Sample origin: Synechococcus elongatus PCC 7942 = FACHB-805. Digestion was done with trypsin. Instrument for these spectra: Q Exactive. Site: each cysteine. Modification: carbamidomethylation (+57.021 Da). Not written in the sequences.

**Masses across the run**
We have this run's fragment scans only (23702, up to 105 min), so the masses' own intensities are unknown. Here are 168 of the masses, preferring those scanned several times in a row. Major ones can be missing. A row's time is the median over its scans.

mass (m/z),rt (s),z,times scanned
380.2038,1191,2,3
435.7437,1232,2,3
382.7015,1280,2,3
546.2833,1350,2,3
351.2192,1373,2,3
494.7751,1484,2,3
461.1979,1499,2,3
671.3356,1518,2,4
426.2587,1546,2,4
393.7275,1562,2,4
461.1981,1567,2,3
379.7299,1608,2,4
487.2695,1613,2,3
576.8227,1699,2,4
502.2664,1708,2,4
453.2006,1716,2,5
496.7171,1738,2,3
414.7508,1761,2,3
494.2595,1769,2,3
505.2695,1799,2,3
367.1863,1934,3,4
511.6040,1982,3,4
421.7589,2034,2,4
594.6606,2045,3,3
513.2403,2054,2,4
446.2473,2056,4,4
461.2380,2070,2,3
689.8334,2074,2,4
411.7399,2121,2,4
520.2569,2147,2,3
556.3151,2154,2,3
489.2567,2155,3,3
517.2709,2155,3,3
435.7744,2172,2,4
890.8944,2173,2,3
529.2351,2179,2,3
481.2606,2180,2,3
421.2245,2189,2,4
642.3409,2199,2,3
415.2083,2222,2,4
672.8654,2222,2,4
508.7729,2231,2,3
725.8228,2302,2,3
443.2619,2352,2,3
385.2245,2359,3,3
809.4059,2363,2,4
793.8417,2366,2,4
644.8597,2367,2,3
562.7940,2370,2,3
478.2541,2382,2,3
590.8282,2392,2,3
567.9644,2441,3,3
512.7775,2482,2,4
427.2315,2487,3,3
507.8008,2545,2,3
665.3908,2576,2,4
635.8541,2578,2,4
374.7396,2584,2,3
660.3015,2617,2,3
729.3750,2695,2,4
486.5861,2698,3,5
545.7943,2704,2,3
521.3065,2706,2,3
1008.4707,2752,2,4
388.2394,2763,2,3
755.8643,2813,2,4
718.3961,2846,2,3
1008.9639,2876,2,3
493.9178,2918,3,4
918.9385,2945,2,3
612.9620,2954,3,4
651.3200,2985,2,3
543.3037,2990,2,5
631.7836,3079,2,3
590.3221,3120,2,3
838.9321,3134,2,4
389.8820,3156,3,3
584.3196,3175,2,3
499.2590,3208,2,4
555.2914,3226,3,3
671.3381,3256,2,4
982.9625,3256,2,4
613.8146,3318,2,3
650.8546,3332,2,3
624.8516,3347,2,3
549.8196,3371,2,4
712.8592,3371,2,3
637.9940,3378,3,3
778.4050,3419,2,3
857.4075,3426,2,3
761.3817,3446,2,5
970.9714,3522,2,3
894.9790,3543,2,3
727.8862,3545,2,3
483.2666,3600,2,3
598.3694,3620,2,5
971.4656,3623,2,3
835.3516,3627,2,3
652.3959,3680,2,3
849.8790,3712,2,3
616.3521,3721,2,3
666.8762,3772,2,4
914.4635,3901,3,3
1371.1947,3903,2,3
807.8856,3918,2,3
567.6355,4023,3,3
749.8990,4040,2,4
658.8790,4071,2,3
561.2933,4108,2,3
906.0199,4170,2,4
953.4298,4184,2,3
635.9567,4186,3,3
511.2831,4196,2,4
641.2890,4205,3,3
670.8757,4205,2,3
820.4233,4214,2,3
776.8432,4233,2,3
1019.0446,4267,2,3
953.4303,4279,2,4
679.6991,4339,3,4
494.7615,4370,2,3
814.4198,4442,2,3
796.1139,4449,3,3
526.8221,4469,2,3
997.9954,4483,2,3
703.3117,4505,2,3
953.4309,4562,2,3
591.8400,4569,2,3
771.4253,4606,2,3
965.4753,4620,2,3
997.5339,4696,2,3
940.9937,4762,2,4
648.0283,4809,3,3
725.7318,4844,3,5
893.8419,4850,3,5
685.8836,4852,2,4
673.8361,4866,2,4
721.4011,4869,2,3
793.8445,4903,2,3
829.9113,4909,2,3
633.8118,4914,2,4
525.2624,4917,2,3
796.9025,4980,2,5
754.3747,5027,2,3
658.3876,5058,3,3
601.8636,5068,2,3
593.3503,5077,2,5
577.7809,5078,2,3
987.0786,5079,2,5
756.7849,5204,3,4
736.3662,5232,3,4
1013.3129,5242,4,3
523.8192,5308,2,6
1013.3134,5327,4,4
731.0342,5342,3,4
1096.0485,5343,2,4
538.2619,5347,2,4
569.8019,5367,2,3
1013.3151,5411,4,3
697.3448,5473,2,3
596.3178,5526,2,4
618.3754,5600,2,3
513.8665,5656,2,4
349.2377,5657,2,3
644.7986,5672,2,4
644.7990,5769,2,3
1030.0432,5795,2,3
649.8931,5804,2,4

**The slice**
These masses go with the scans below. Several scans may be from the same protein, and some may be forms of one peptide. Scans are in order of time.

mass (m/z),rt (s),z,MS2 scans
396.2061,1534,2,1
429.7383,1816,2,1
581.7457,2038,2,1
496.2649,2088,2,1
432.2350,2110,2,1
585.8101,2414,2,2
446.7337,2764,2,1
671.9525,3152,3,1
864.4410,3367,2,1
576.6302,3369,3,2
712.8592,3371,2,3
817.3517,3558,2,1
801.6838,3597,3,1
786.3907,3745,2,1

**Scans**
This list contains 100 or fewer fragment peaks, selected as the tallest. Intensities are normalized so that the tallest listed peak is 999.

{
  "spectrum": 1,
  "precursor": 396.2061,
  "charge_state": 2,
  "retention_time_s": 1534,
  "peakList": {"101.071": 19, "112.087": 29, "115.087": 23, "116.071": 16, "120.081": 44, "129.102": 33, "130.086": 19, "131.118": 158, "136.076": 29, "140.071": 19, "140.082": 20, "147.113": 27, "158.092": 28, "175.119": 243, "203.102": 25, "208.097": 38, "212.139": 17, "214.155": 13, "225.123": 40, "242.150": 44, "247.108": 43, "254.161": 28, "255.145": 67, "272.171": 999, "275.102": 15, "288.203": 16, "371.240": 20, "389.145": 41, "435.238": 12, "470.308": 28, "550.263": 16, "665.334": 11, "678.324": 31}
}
Sequence: LEGGYPR [60%]; else other [40%]
From: 3-methyl-2-oxobutanoate hydroxymethyltransferase (panB, Q31KK8), if the peptide is right
Annotated peaks: imm(R-NH3) = 112.087, imm(Y) = 136.076, y1-NH3 = 158.092, y1 = 175.119, b2-H2O = 225.123, y2-H2O = 254.161, y2-NH3 = 255.145, y2 = 272.171, y3 = 435.238, y6 = 678.324

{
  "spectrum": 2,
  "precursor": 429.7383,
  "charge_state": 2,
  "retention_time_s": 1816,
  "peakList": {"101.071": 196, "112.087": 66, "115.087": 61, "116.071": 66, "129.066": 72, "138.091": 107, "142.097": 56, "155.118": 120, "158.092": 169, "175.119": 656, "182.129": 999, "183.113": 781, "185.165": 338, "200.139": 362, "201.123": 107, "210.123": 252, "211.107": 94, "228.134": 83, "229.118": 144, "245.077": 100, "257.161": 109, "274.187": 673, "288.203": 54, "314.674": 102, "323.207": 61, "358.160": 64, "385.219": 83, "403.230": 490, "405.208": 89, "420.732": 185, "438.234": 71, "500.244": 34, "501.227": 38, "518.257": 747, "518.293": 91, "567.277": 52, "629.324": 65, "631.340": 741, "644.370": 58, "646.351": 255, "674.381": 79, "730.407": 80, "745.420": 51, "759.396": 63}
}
Sequence: QVLDEVR [99%]
From: Ribulose bisphosphate carboxylase small subunit (cbbS, Q31NB2)
Annotated peaks: a1 = 101.071, imm(R-NH3) = 112.087, y1-NH3 = 158.092, y1 = 175.119, a2 = 200.139, internal-LD-CO = 201.123, b2-H2O = 210.123, b2-NH3 = 211.107, b2 = 228.134, internal-LD = 229.118, internal-DE = 245.077, y2-NH3 = 257.161, y2 = 274.187, b3-H2O = 323.207, internal-LDE = 358.160, y3-H2O = 385.219, y3 = 403.230, prec-H2O++ = 420.732, b4-H2O = 438.234, y4-H2O = 500.244, y4-NH3 = 501.227, y4 = 518.257, b5-H2O = 567.277, y5 = 631.340, y6 = 730.407

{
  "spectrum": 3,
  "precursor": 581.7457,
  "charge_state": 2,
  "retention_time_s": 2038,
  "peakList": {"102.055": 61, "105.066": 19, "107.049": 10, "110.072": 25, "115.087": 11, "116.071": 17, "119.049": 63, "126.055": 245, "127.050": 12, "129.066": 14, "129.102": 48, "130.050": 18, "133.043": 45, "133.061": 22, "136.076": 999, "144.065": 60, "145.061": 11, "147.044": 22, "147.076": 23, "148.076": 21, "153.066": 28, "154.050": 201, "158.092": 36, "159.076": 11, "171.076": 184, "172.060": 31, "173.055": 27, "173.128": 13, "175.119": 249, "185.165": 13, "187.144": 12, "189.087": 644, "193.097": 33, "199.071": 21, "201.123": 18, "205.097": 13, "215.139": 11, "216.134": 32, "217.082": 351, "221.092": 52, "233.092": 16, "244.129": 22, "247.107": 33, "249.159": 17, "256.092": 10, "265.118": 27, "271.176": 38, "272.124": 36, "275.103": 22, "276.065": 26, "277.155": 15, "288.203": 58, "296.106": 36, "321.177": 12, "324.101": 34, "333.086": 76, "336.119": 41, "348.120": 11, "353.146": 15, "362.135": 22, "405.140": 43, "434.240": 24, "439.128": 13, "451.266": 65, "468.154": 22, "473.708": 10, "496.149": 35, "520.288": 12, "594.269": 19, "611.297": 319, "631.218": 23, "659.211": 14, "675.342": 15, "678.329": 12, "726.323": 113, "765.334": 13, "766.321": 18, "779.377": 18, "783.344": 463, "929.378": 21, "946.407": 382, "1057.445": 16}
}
Sequence: SEYGDCYIR [99%]
From: Ribulose bisphosphate carboxylase small subunit (cbbS, Q31NB2)
Annotated peaks: imm(E) = 102.055, imm(C(cam)) = 133.043, imm(Y) = 136.076, internal-GD-CO = 145.061, y1-NH3 = 158.092, internal-GD = 173.055, y1 = 175.119, a2 = 189.087, internal-YG-CO = 193.097, b2-H2O = 199.071, b2 = 217.082, internal-YG = 221.092, internal-YI-CO = 249.159, y2-NH3 = 271.176, internal-DC = 276.065, internal-YI = 277.155, y2 = 288.203, internal-CY-CO = 296.106, internal-CY = 324.101, internal-GDC = 333.086, internal-YGD = 336.119, b3-H2O = 362.135, y3-NH3 = 434.240, internal-DCY = 439.128, y3 = 451.266, y7++ = 473.708, internal-YGDC = 496.149, y4-NH3 = 594.269, y4 = 611.297, y5 = 726.323, y6-H2O = 765.334, y6-NH3 = 766.321, y6 = 783.344, y7-NH3 = 929.378, y7 = 946.407, y8-H2O = 1057.445

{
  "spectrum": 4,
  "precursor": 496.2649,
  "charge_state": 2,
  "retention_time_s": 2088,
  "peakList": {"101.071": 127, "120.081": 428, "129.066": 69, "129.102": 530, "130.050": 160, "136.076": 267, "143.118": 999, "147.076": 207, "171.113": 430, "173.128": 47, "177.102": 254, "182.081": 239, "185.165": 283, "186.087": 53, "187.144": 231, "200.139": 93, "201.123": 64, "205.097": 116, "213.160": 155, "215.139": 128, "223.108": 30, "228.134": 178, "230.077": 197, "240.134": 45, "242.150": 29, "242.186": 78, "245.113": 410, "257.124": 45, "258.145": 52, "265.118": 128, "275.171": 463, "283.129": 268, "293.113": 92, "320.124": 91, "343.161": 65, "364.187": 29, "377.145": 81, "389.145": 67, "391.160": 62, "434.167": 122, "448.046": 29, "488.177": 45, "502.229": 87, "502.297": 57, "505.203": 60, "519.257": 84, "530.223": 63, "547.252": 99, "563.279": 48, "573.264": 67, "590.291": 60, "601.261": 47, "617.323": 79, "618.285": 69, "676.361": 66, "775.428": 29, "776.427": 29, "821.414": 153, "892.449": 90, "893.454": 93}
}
Sequence: VAGFDNIKQ [99%]
From: Ribulose bisphosphate carboxylase small subunit (cbbS, Q31NB2)
Annotated peaks: imm(Q) = 101.071, imm(F) = 120.081, y1-H2O = 129.066, y1-NH3 = 130.050, a2 = 143.118, y1 = 147.076, b2 = 171.113, a3 = 200.139, b3 = 228.134, y2-NH3 = 258.145, y2 = 275.171, internal-GFD = 320.124, internal-DNI = 343.161, internal-FDN = 377.145, internal-AGFD = 391.160, internal-GFDN = 434.167, y4 = 502.297, y5 = 617.323, y7 = 821.414, y8 = 892.449, y8 isotope = 893.454

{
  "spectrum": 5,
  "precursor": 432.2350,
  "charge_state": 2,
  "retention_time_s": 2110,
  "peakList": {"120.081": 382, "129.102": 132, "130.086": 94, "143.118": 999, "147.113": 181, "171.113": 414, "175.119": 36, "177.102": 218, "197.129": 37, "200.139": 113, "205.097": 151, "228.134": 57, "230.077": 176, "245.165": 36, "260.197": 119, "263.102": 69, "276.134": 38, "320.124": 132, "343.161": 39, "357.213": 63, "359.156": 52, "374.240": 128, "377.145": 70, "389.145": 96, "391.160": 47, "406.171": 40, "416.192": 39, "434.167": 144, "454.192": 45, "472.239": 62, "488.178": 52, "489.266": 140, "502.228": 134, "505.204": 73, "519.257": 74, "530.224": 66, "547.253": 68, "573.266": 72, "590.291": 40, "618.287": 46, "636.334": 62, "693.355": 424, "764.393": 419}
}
Relative to scan 4, this peptide measures about 128.06 Da lighter. The peaks in common include scan 4's b2 and b3. Moved by the same mass: scan 4's y2 to 147.113 (y1 here), y4 to 374.240 (y3 here), y5 to 489.266 (y4 here), y7 to 693.355 (y6 here), y8 to 764.393 (y7 here).
Sequence: VAGFDNIK [99%]
From: Ribulose bisphosphate carboxylase small subunit (cbbS, Q31NB2)
Annotated peaks: imm(F) = 120.081, y1-H2O = 129.102, y1-NH3 = 130.086, a2 = 143.118, y1 = 147.113, b2 = 171.113, internal-GF-CO = 177.102, a3 = 200.139, internal-GF = 205.097, b3 = 228.134, internal-DN = 230.077, y2 = 260.197, internal-FD = 263.102, internal-AGF = 276.134, internal-GFD = 320.124, internal-DNI = 343.161, y3-NH3 = 357.213, y3 = 374.240, internal-FDN = 377.145, internal-AGFD = 391.160, internal-GFDN = 434.167, y4-NH3 = 472.239, y4 = 489.266, y5 = 636.334, y6 = 693.355, y7 = 764.393

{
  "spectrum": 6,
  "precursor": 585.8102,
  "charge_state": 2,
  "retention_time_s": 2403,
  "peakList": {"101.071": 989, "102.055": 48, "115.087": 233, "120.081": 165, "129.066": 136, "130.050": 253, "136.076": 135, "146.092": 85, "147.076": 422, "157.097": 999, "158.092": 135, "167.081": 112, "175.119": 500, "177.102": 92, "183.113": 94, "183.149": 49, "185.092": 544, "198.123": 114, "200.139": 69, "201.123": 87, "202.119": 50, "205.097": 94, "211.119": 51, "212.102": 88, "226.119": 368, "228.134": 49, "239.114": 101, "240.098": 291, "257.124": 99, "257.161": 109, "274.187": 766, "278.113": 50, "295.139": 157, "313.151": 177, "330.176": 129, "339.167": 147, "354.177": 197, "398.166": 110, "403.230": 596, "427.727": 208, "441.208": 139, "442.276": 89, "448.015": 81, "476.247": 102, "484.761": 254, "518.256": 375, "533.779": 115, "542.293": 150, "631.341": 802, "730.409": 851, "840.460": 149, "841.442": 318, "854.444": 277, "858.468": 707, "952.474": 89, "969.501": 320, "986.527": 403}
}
Relative to scan 2, this peptide measures about 312.14 Da heavier. Shared peaks include scan 2's y1, y2, y3, y4, y5 and y6.
Sequence: SPQQVLDEVR [99%]
From: Ribulose bisphosphate carboxylase small subunit (cbbS, Q31NB2)
Annotated peaks: imm(Q) = 101.071, imm(E) = 102.055, a2 = 157.097, y1-NH3 = 158.092, b2-H2O = 167.081, y1 = 175.119, b2 = 185.092, internal-PQ-CO = 198.123, internal-QV-CO = 200.139, internal-PQ = 226.119, internal-QV = 228.134, internal-QQ = 257.124, y2-NH3 = 257.161, y2 = 274.187, b3-H2O = 295.139, b3 = 313.151, internal-PQQ = 354.177, y3 = 403.230, b4 = 441.208, y8-H2O++ = 484.761, y4 = 518.256, y9-NH3++ = 533.779, y9++ = 542.293, y5 = 631.341, y6 = 730.409, y7-H2O = 840.460, y7-NH3 = 841.442, y7 = 858.468, y8-NH3 = 969.501, y8 = 986.527

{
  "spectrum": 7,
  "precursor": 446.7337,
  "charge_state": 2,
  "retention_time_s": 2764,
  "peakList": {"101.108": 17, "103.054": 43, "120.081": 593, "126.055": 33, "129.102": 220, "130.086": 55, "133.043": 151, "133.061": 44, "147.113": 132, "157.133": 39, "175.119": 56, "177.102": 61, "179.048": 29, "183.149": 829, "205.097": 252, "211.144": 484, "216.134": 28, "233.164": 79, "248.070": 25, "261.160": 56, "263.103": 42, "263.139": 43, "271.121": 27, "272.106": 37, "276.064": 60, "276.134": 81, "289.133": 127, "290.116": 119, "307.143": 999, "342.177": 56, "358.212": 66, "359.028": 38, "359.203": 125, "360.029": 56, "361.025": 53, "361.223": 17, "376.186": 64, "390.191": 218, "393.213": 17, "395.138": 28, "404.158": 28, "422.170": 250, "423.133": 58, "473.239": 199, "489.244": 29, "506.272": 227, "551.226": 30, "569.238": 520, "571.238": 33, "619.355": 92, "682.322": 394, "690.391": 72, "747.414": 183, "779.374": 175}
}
Sequence: LPLFDCK [99%]
From: Ribulose bisphosphate carboxylase small subunit (cbbS, Q31NB2)
Annotated peaks: imm(K) = 101.108, imm(F) = 120.081, y1-H2O = 129.102, y1-NH3 = 130.086, imm(C(cam)) = 133.043, y1 = 147.113, a2 = 183.149, b2 = 211.144, internal-LF-CO = 233.164, internal-DC-CO = 248.070, internal-LF = 261.160, internal-FD = 263.103, internal-DC = 276.064, y2-H2O = 289.133, y2-NH3 = 290.116, y2 = 307.143, internal-PLF = 358.212, internal-LFD = 376.186, y6++ = 390.191, y3-H2O = 404.158, y3 = 422.170, internal-FDC = 423.133, internal-PLFD = 473.239, y4-H2O = 551.226, y4 = 569.238, y5 = 682.322, y6 = 779.374

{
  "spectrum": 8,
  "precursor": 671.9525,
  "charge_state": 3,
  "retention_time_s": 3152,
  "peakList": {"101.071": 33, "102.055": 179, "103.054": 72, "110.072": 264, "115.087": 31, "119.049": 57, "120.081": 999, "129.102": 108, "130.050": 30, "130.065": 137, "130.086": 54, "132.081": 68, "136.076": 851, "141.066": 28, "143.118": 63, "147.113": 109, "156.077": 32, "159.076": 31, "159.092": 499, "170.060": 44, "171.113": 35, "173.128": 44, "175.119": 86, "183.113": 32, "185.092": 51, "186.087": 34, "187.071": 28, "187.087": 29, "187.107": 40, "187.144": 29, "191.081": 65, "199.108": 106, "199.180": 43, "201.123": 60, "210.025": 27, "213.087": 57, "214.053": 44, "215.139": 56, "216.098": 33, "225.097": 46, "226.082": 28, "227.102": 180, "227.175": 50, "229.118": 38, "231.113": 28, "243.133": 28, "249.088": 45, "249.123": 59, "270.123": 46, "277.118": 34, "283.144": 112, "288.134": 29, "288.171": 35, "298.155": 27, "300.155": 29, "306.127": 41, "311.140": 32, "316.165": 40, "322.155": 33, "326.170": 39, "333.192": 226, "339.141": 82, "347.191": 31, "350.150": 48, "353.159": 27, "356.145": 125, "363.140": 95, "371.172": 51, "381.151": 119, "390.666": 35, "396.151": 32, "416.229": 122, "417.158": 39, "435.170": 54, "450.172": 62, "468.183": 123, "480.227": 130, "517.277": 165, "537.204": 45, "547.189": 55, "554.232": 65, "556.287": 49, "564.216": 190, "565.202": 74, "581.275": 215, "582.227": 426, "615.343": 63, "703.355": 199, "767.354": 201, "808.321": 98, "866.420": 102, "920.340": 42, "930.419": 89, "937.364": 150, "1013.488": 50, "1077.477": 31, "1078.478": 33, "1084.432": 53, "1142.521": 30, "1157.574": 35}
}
Sequence: NEHSNPEEFYWTM(+15.99)WK [99%]
From: Ribulose bisphosphate carboxylase small subunit (cbbS, Q31NB2)
Annotated peaks: imm(E) = 102.055, imm(H) = 110.072, imm(F) = 120.081, y1-H2O = 129.102, y1-NH3 = 130.086, imm(Y) = 136.076, y1 = 147.113, imm(W) = 159.092, b3++ = 191.081, internal-PE-CO = 199.108, a2 = 216.098, internal-HS = 225.097, b2-H2O = 226.082, internal-PE = 227.102, internal-TM(+15.99) = 249.088, internal-EF-CO = 249.123, internal-WT-H2O = 270.123, internal-EF = 277.118, internal-FY-CO = 283.144, internal-WT = 288.134, internal-FY = 311.140, y2-NH3 = 316.165, internal-YW-CO = 322.155, y2 = 333.192, internal-HSN = 339.141, internal-YW = 350.150, a3 = 353.159, internal-PEE = 356.145, b3-H2O = 363.140, b3 = 381.151, b7-NH3++ = 396.151, y3-CH4SO = 416.229, internal-WTM(+15.99)-H2O = 417.158, internal-WTM(+15.99) = 435.170, b4-H2O = 450.172, b4 = 468.183, y3 = 480.227, y4-CH4SO = 517.277, a5 = 554.232, b5-H2O = 564.216, b5-NH3 = 565.202, y4 = 581.275, b5 = 582.227, y5-CH4SO = 703.355, y5 = 767.354, b7 = 808.321, y6-CH4SO = 866.420, b8-NH3 = 920.340, y6 = 930.419, b8 = 937.364, y7-CH4SO = 1013.488, y7 = 1077.477, y7 isotope = 1078.478, b9 = 1084.432

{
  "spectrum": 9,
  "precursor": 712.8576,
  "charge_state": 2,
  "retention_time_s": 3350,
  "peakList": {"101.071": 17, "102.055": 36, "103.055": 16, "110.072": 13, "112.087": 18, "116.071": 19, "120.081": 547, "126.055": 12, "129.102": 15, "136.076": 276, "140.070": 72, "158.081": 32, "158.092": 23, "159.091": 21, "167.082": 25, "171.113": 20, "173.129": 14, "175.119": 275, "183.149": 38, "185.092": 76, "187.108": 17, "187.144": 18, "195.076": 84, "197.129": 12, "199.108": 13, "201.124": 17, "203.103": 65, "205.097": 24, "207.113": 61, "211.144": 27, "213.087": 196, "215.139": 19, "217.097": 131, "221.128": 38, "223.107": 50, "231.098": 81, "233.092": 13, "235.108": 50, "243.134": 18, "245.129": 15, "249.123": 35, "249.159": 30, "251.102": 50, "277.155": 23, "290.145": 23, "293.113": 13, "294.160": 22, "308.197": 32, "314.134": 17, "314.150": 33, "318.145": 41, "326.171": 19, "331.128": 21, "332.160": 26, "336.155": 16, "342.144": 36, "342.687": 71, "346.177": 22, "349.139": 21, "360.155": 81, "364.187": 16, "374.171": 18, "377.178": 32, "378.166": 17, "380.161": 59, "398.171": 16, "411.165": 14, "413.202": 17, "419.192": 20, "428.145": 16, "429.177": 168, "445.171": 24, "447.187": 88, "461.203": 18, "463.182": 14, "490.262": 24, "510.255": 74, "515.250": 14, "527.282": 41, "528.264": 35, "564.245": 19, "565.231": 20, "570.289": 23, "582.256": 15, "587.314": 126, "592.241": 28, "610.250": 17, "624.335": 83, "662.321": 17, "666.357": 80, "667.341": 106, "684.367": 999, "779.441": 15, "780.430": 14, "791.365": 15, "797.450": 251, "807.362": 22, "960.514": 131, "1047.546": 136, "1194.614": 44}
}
Sequence: ETFSYLPPLSDR [99%]
From: Ribulose bisphosphate carboxylase small subunit (cbbS, Q31NB2)
Annotated peaks: a1 = 102.055, imm(R-NH3) = 112.087, imm(F) = 120.081, imm(Y) = 136.076, y1-NH3 = 158.092, internal-LS-CO = 173.129, y1 = 175.119, internal-LP-CO = 183.149, internal-LS = 201.124, a2 = 203.103, internal-FS-CO = 207.113, internal-LP = 211.144, b2-H2O = 213.087, internal-FS-H2O = 217.097, internal-TF-CO = 221.128, internal-SY-CO = 223.107, b2 = 231.098, internal-SY-H2O = 233.092, internal-FS = 235.108, internal-TF = 249.123, internal-YL-CO = 249.159, internal-SY = 251.102, internal-YL = 277.155, y2 = 290.145, internal-LPP = 308.197, internal-TFS-H2O = 318.145, internal-TFS = 336.155, y6++ = 342.687, internal-SYL-H2O = 346.177, b3-H2O = 360.155, internal-SYL = 364.187, y3 = 377.178, b3 = 378.166, internal-FSY-H2O = 380.161, internal-FSY = 398.171, internal-PLSD = 413.202, b4-H2O = 447.187, y4 = 490.262, internal-PPLSD = 510.255, y5-NH3 = 570.289, y5 = 587.314, b5-H2O = 610.250, y6-H2O = 666.357, y6-NH3 = 667.341, y6 = 684.367, y7-H2O = 779.441, y7-NH3 = 780.430, y7 = 797.450, y8 = 960.514, y9 = 1047.546, y10 = 1194.614

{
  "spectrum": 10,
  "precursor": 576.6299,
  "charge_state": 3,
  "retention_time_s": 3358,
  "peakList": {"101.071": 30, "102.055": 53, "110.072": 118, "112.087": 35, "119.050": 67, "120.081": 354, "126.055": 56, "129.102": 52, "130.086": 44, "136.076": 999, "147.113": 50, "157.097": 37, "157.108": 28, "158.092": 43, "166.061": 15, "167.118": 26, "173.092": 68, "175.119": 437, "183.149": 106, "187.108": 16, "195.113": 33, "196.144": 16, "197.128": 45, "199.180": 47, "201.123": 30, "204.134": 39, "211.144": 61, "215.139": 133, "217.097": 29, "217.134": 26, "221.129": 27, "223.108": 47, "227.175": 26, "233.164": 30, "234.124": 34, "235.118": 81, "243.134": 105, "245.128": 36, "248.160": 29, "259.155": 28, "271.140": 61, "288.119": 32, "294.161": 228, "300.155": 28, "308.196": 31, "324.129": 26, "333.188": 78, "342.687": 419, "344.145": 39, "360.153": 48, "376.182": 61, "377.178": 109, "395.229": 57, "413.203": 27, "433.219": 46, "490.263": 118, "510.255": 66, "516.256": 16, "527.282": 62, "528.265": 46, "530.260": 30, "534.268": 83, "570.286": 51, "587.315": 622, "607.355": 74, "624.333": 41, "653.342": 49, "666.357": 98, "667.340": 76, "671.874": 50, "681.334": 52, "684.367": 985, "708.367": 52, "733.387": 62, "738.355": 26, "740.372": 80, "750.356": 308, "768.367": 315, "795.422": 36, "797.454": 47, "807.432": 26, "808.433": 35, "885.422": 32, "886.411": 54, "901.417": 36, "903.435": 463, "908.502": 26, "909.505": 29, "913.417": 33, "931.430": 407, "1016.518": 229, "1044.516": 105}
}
Against scan 9, the neutral mass is about 303.17 Da heavier. Recurring here: that scan's y1, y3, y4, y5, y6, y6++ and y7. Shifted by that mass: that scan's b2 to 534.268 (b4 here), b3 to 681.334 (b5 here).
Sequence: RFETFSYLPPLSDR [99%]
From: Ribulose bisphosphate carboxylase small subunit (cbbS, Q31NB2)
Annotated peaks: imm(E) = 102.055, imm(R-NH3) = 112.087, imm(F) = 120.081, imm(Y) = 136.076, y1-H2O = 157.108, y1-NH3 = 158.092, internal-PP-CO = 167.118, y1 = 175.119, internal-LP-CO = 183.149, internal-PP = 195.113, internal-LS = 201.123, internal-LP = 211.144, y5++ = 294.161, internal-LPP = 308.196, y6++ = 342.687, y3-NH3 = 360.153, y3 = 377.178, internal-PPLS = 395.229, internal-PLSD = 413.203, b3 = 433.219, y4 = 490.263, internal-PPLSD = 510.255, b4-H2O = 516.256, b4 = 534.268, y5-NH3 = 570.286, y5 = 587.315, a5 = 653.342, y6-H2O = 666.357, y6-NH3 = 667.340, b5 = 681.334, y6 = 684.367, a6 = 740.372, b6-H2O = 750.356, b6 = 768.367, y7 = 797.454, a7 = 903.435, b7-H2O = 913.417, b7 = 931.430, a8 = 1016.518, b8 = 1044.516

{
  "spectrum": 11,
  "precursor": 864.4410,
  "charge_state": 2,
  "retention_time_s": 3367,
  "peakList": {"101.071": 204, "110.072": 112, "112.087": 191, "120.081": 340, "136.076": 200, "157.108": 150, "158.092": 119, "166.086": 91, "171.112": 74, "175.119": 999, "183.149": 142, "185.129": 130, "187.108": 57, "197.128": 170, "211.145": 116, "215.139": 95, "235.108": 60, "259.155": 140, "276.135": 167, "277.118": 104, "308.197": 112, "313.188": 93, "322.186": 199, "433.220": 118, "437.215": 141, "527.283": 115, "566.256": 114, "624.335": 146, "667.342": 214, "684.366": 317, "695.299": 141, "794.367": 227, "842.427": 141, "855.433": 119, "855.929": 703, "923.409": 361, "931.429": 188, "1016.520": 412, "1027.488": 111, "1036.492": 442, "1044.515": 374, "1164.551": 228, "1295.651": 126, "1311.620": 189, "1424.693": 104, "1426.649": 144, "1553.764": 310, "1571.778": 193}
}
The same neutral mass as scan 10, in a different charge state and at about the same time. Recurring here: that scan's b3, b7, b8, y1 and y6.
Sequence: RFETFSYLPPLSDR [90%]
From: Ribulose bisphosphate carboxylase small subunit (cbbS, Q31NB2)
Annotated peaks: imm(R-NH3) = 112.087, imm(F) = 120.081, imm(Y) = 136.076, y1-H2O = 157.108, y1-NH3 = 158.092, y1 = 175.119, internal-LP-CO = 183.149, internal-LP = 211.145, internal-FS = 235.108, internal-FE = 277.118, internal-LPP = 308.197, b3 = 433.220, y6-NH3 = 667.342, y6 = 684.366, prec-H2O++ = 855.433, prec-NH3++ = 855.929, b7 = 931.429, a8 = 1016.520, b8-NH3 = 1027.488, b8 = 1044.515, y11 = 1295.651, y12 = 1424.693, b13 = 1553.764, y13 = 1571.778

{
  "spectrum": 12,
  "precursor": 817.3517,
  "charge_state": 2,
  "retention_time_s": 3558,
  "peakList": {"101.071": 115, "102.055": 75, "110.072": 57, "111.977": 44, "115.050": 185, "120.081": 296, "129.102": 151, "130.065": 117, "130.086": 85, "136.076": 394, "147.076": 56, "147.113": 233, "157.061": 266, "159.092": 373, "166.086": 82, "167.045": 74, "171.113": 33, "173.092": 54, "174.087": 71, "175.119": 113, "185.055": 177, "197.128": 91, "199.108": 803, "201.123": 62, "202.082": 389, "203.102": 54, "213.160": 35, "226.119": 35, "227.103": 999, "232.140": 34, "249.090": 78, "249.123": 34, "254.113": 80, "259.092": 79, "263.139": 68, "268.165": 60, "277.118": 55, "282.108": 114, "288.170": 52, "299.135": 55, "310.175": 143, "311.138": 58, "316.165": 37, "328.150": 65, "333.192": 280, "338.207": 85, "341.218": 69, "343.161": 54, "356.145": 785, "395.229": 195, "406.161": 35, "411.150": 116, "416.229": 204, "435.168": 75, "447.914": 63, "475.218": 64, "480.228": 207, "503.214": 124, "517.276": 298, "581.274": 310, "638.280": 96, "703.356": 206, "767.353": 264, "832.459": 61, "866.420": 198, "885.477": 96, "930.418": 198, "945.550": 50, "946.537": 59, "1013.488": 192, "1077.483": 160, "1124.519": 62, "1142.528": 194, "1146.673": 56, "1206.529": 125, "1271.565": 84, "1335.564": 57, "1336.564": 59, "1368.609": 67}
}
Against scan 8, the neutral mass is about 380.15 Da lighter. The peaks in common include scan 8's y1, y2, y3, y4, y5, y6 and y7. Shifted by that mass: that scan's b5 to 202.082 (b2 here).
Sequence: SNPEEFYWTM(+15.99)WK [99%]
From: Ribulose bisphosphate carboxylase small subunit (cbbS, Q31NB2)
Annotated peaks: imm(E) = 102.055, imm(F) = 120.081, y1-H2O = 129.102, y1-NH3 = 130.086, imm(Y) = 136.076, y1 = 147.113, imm(W) = 159.092, a2 = 174.087, b2-NH3 = 185.055, b2 = 202.082, b3-NH3 = 282.108, b3 = 299.135, y2-NH3 = 316.165, y2 = 333.192, internal-PEE = 356.145, internal-EEF = 406.161, b4-NH3 = 411.150, y3-CH4SO = 416.229, internal-WTM(+15.99) = 435.168, y3 = 480.228, internal-PEEF = 503.214, y4-CH4SO = 517.276, y4 = 581.274, y5-CH4SO = 703.356, y5 = 767.353, y6-CH4SO = 866.420, y6 = 930.418, y7-CH4SO = 1013.488, y7 = 1077.483, y8-CH4SO = 1142.528, y8 = 1206.529, y9-CH4SO = 1271.565, y9 = 1335.564, y9 isotope = 1336.564

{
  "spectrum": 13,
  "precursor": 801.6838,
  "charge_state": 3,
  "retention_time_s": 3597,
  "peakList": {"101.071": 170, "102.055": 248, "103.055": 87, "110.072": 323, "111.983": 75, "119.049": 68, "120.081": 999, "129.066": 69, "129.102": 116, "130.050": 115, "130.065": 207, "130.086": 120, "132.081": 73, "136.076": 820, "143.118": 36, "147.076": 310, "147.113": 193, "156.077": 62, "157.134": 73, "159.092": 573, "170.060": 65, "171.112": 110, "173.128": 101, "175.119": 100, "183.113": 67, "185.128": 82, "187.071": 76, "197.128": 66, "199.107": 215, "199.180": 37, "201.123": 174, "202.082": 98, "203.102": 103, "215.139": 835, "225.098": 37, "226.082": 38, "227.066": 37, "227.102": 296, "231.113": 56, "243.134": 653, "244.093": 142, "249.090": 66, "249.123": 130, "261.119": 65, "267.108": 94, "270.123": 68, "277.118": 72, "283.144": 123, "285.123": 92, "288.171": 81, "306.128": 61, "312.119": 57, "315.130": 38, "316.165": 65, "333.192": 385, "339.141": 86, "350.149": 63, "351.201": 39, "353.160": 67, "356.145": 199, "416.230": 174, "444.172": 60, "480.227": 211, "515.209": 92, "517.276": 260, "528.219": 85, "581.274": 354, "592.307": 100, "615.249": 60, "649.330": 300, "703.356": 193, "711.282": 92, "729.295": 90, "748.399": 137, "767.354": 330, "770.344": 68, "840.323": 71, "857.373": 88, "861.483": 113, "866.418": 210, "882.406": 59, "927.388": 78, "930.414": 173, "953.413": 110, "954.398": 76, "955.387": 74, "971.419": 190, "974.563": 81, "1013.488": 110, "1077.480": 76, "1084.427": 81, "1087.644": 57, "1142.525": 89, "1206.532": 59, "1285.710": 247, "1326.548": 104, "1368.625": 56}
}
Relative to scan 8, the neutral mass is about 389.19 Da heavier. Recurring here: scan 8's y1, y2, y3, y4, y5, y6 and y7. Moved by the same mass: scan 8's b3 to 770.344 (b6 here), b4 to 857.373 (b7 here), b5 to 971.419 (b8 here), b8 to 1326.548 (b11 here).
Sequence: IEFNEHSNPEEFYWTM(+15.99)WK [99%]
From: Ribulose bisphosphate carboxylase small subunit (cbbS, Q31NB2)
Annotated peaks: imm(E) = 102.055, imm(H) = 110.072, imm(F) = 120.081, y1-H2O = 129.102, y1-NH3 = 130.086, imm(Y) = 136.076, y1 = 147.113, imm(W) = 159.092, internal-PE-CO = 199.107, internal-SN = 202.082, a2 = 215.139, internal-HS = 225.098, internal-NE-H2O = 226.082, internal-PE = 227.102, b2 = 243.134, internal-NE = 244.093, internal-TM(+15.99) = 249.090, internal-EF-CO = 249.123, internal-EH = 267.108, internal-EF = 277.118, y2-NH3 = 316.165, y2 = 333.192, internal-HSN = 339.141, internal-YW = 350.149, internal-PEE = 356.145, y3-CH4SO = 416.230, y3 = 480.227, y4-CH4SO = 517.276, internal-FNEH = 528.219, y4 = 581.274, y5-CH4SO = 703.356, y5 = 767.354, b6 = 770.344, b7 = 857.373, y6-CH4SO = 866.418, y6 = 930.414, b8-H2O = 953.413, b8-NH3 = 954.398, b8 = 971.419, y7-CH4SO = 1013.488, y7 = 1077.480, y8-CH4SO = 1142.525, y8 = 1206.532, b11 = 1326.548, y10-CH4SO = 1368.625

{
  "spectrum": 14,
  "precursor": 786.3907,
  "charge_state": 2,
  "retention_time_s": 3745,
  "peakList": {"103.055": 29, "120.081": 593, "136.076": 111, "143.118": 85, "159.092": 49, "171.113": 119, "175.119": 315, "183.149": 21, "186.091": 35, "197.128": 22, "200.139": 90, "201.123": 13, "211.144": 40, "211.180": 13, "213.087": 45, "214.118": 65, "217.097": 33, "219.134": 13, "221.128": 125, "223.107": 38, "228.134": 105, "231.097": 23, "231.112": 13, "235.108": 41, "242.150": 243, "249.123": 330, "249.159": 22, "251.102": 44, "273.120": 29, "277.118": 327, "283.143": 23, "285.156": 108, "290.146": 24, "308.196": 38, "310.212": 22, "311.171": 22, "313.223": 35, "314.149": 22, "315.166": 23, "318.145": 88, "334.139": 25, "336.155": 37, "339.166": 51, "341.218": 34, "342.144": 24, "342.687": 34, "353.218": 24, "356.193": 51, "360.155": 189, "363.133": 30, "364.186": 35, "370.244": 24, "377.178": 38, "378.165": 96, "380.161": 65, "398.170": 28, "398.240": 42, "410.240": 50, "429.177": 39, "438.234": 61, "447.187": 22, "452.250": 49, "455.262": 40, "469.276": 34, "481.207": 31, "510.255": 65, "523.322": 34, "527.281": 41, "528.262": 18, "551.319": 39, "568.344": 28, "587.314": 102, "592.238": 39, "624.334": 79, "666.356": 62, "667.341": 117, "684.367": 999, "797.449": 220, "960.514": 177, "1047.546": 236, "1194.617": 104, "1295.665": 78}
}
Relative to scan 9, the neutral mass is about 147.07 Da heavier. Recurring here: scan 9's y3, y5, y6, y6++, y7, y8, y9 and y10. Moved by the same mass: that scan's b2 to 378.165 (b3 here).
Sequence: FETFSYLPPLSDR [99%]
From: Ribulose bisphosphate carboxylase small subunit (cbbS, Q31NB2)
Annotated peaks: imm(F) = 120.081, imm(Y) = 136.076, y1 = 175.119, internal-LP-CO = 183.149, internal-LS = 201.123, internal-LP = 211.144, internal-ET-H2O = 213.087, internal-FS-H2O = 217.097, internal-SY-CO = 223.107, internal-ET = 231.097, internal-FS = 235.108, a2 = 249.123, internal-SY = 251.102, y2-NH3 = 273.120, b2 = 277.118, y2 = 290.146, internal-LPP = 308.196, internal-TFS-H2O = 318.145, internal-TFS = 336.155, y6++ = 342.687, b3-H2O = 360.155, internal-SYL = 364.186, y3 = 377.178, b3 = 378.165, internal-FSY-H2O = 380.161, internal-FSY = 398.170, internal-PPLSD = 510.255, y5 = 587.314, y6-H2O = 666.356, y6-NH3 = 667.341, y6 = 684.367, y7 = 797.449, y8 = 960.514, y9 = 1047.546, y10 = 1194.617, y11 = 1295.665

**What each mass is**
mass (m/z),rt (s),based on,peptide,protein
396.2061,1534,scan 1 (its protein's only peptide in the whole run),LEGGYPR (uncertain),"panB, if the peptide is right (rests on one peptide)"
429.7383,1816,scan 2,QVLDEVR,cbbS
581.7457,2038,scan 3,SEYGDCYIR,cbbS
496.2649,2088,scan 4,VAGFDNIKQ,cbbS
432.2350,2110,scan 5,VAGFDNIK,cbbS
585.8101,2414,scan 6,SPQQVLDEVR,cbbS
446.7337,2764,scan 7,LPLFDCK,cbbS
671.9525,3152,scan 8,NEHSNPEEFYWTM(+15.99)WK,cbbS
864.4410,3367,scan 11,RFETFSYLPPLSDR,cbbS
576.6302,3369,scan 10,RFETFSYLPPLSDR,cbbS
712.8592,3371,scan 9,ETFSYLPPLSDR,cbbS
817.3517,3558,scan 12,SNPEEFYWTM(+15.99)WK,cbbS
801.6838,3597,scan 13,IEFNEHSNPEEFYWTM(+15.99)WK,cbbS
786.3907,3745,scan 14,FETFSYLPPLSDR,cbbS

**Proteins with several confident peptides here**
- Scans 2, 3, 4, 5, 6, 7, 8, 9, 10, 11, 12, 13 and 14: 12 peptides of Ribulose bisphosphate carboxylase small subunit (cbbS, Q31NB2). These scans cover residues 11-24, 42-76 and 80-97 of its 111 residues.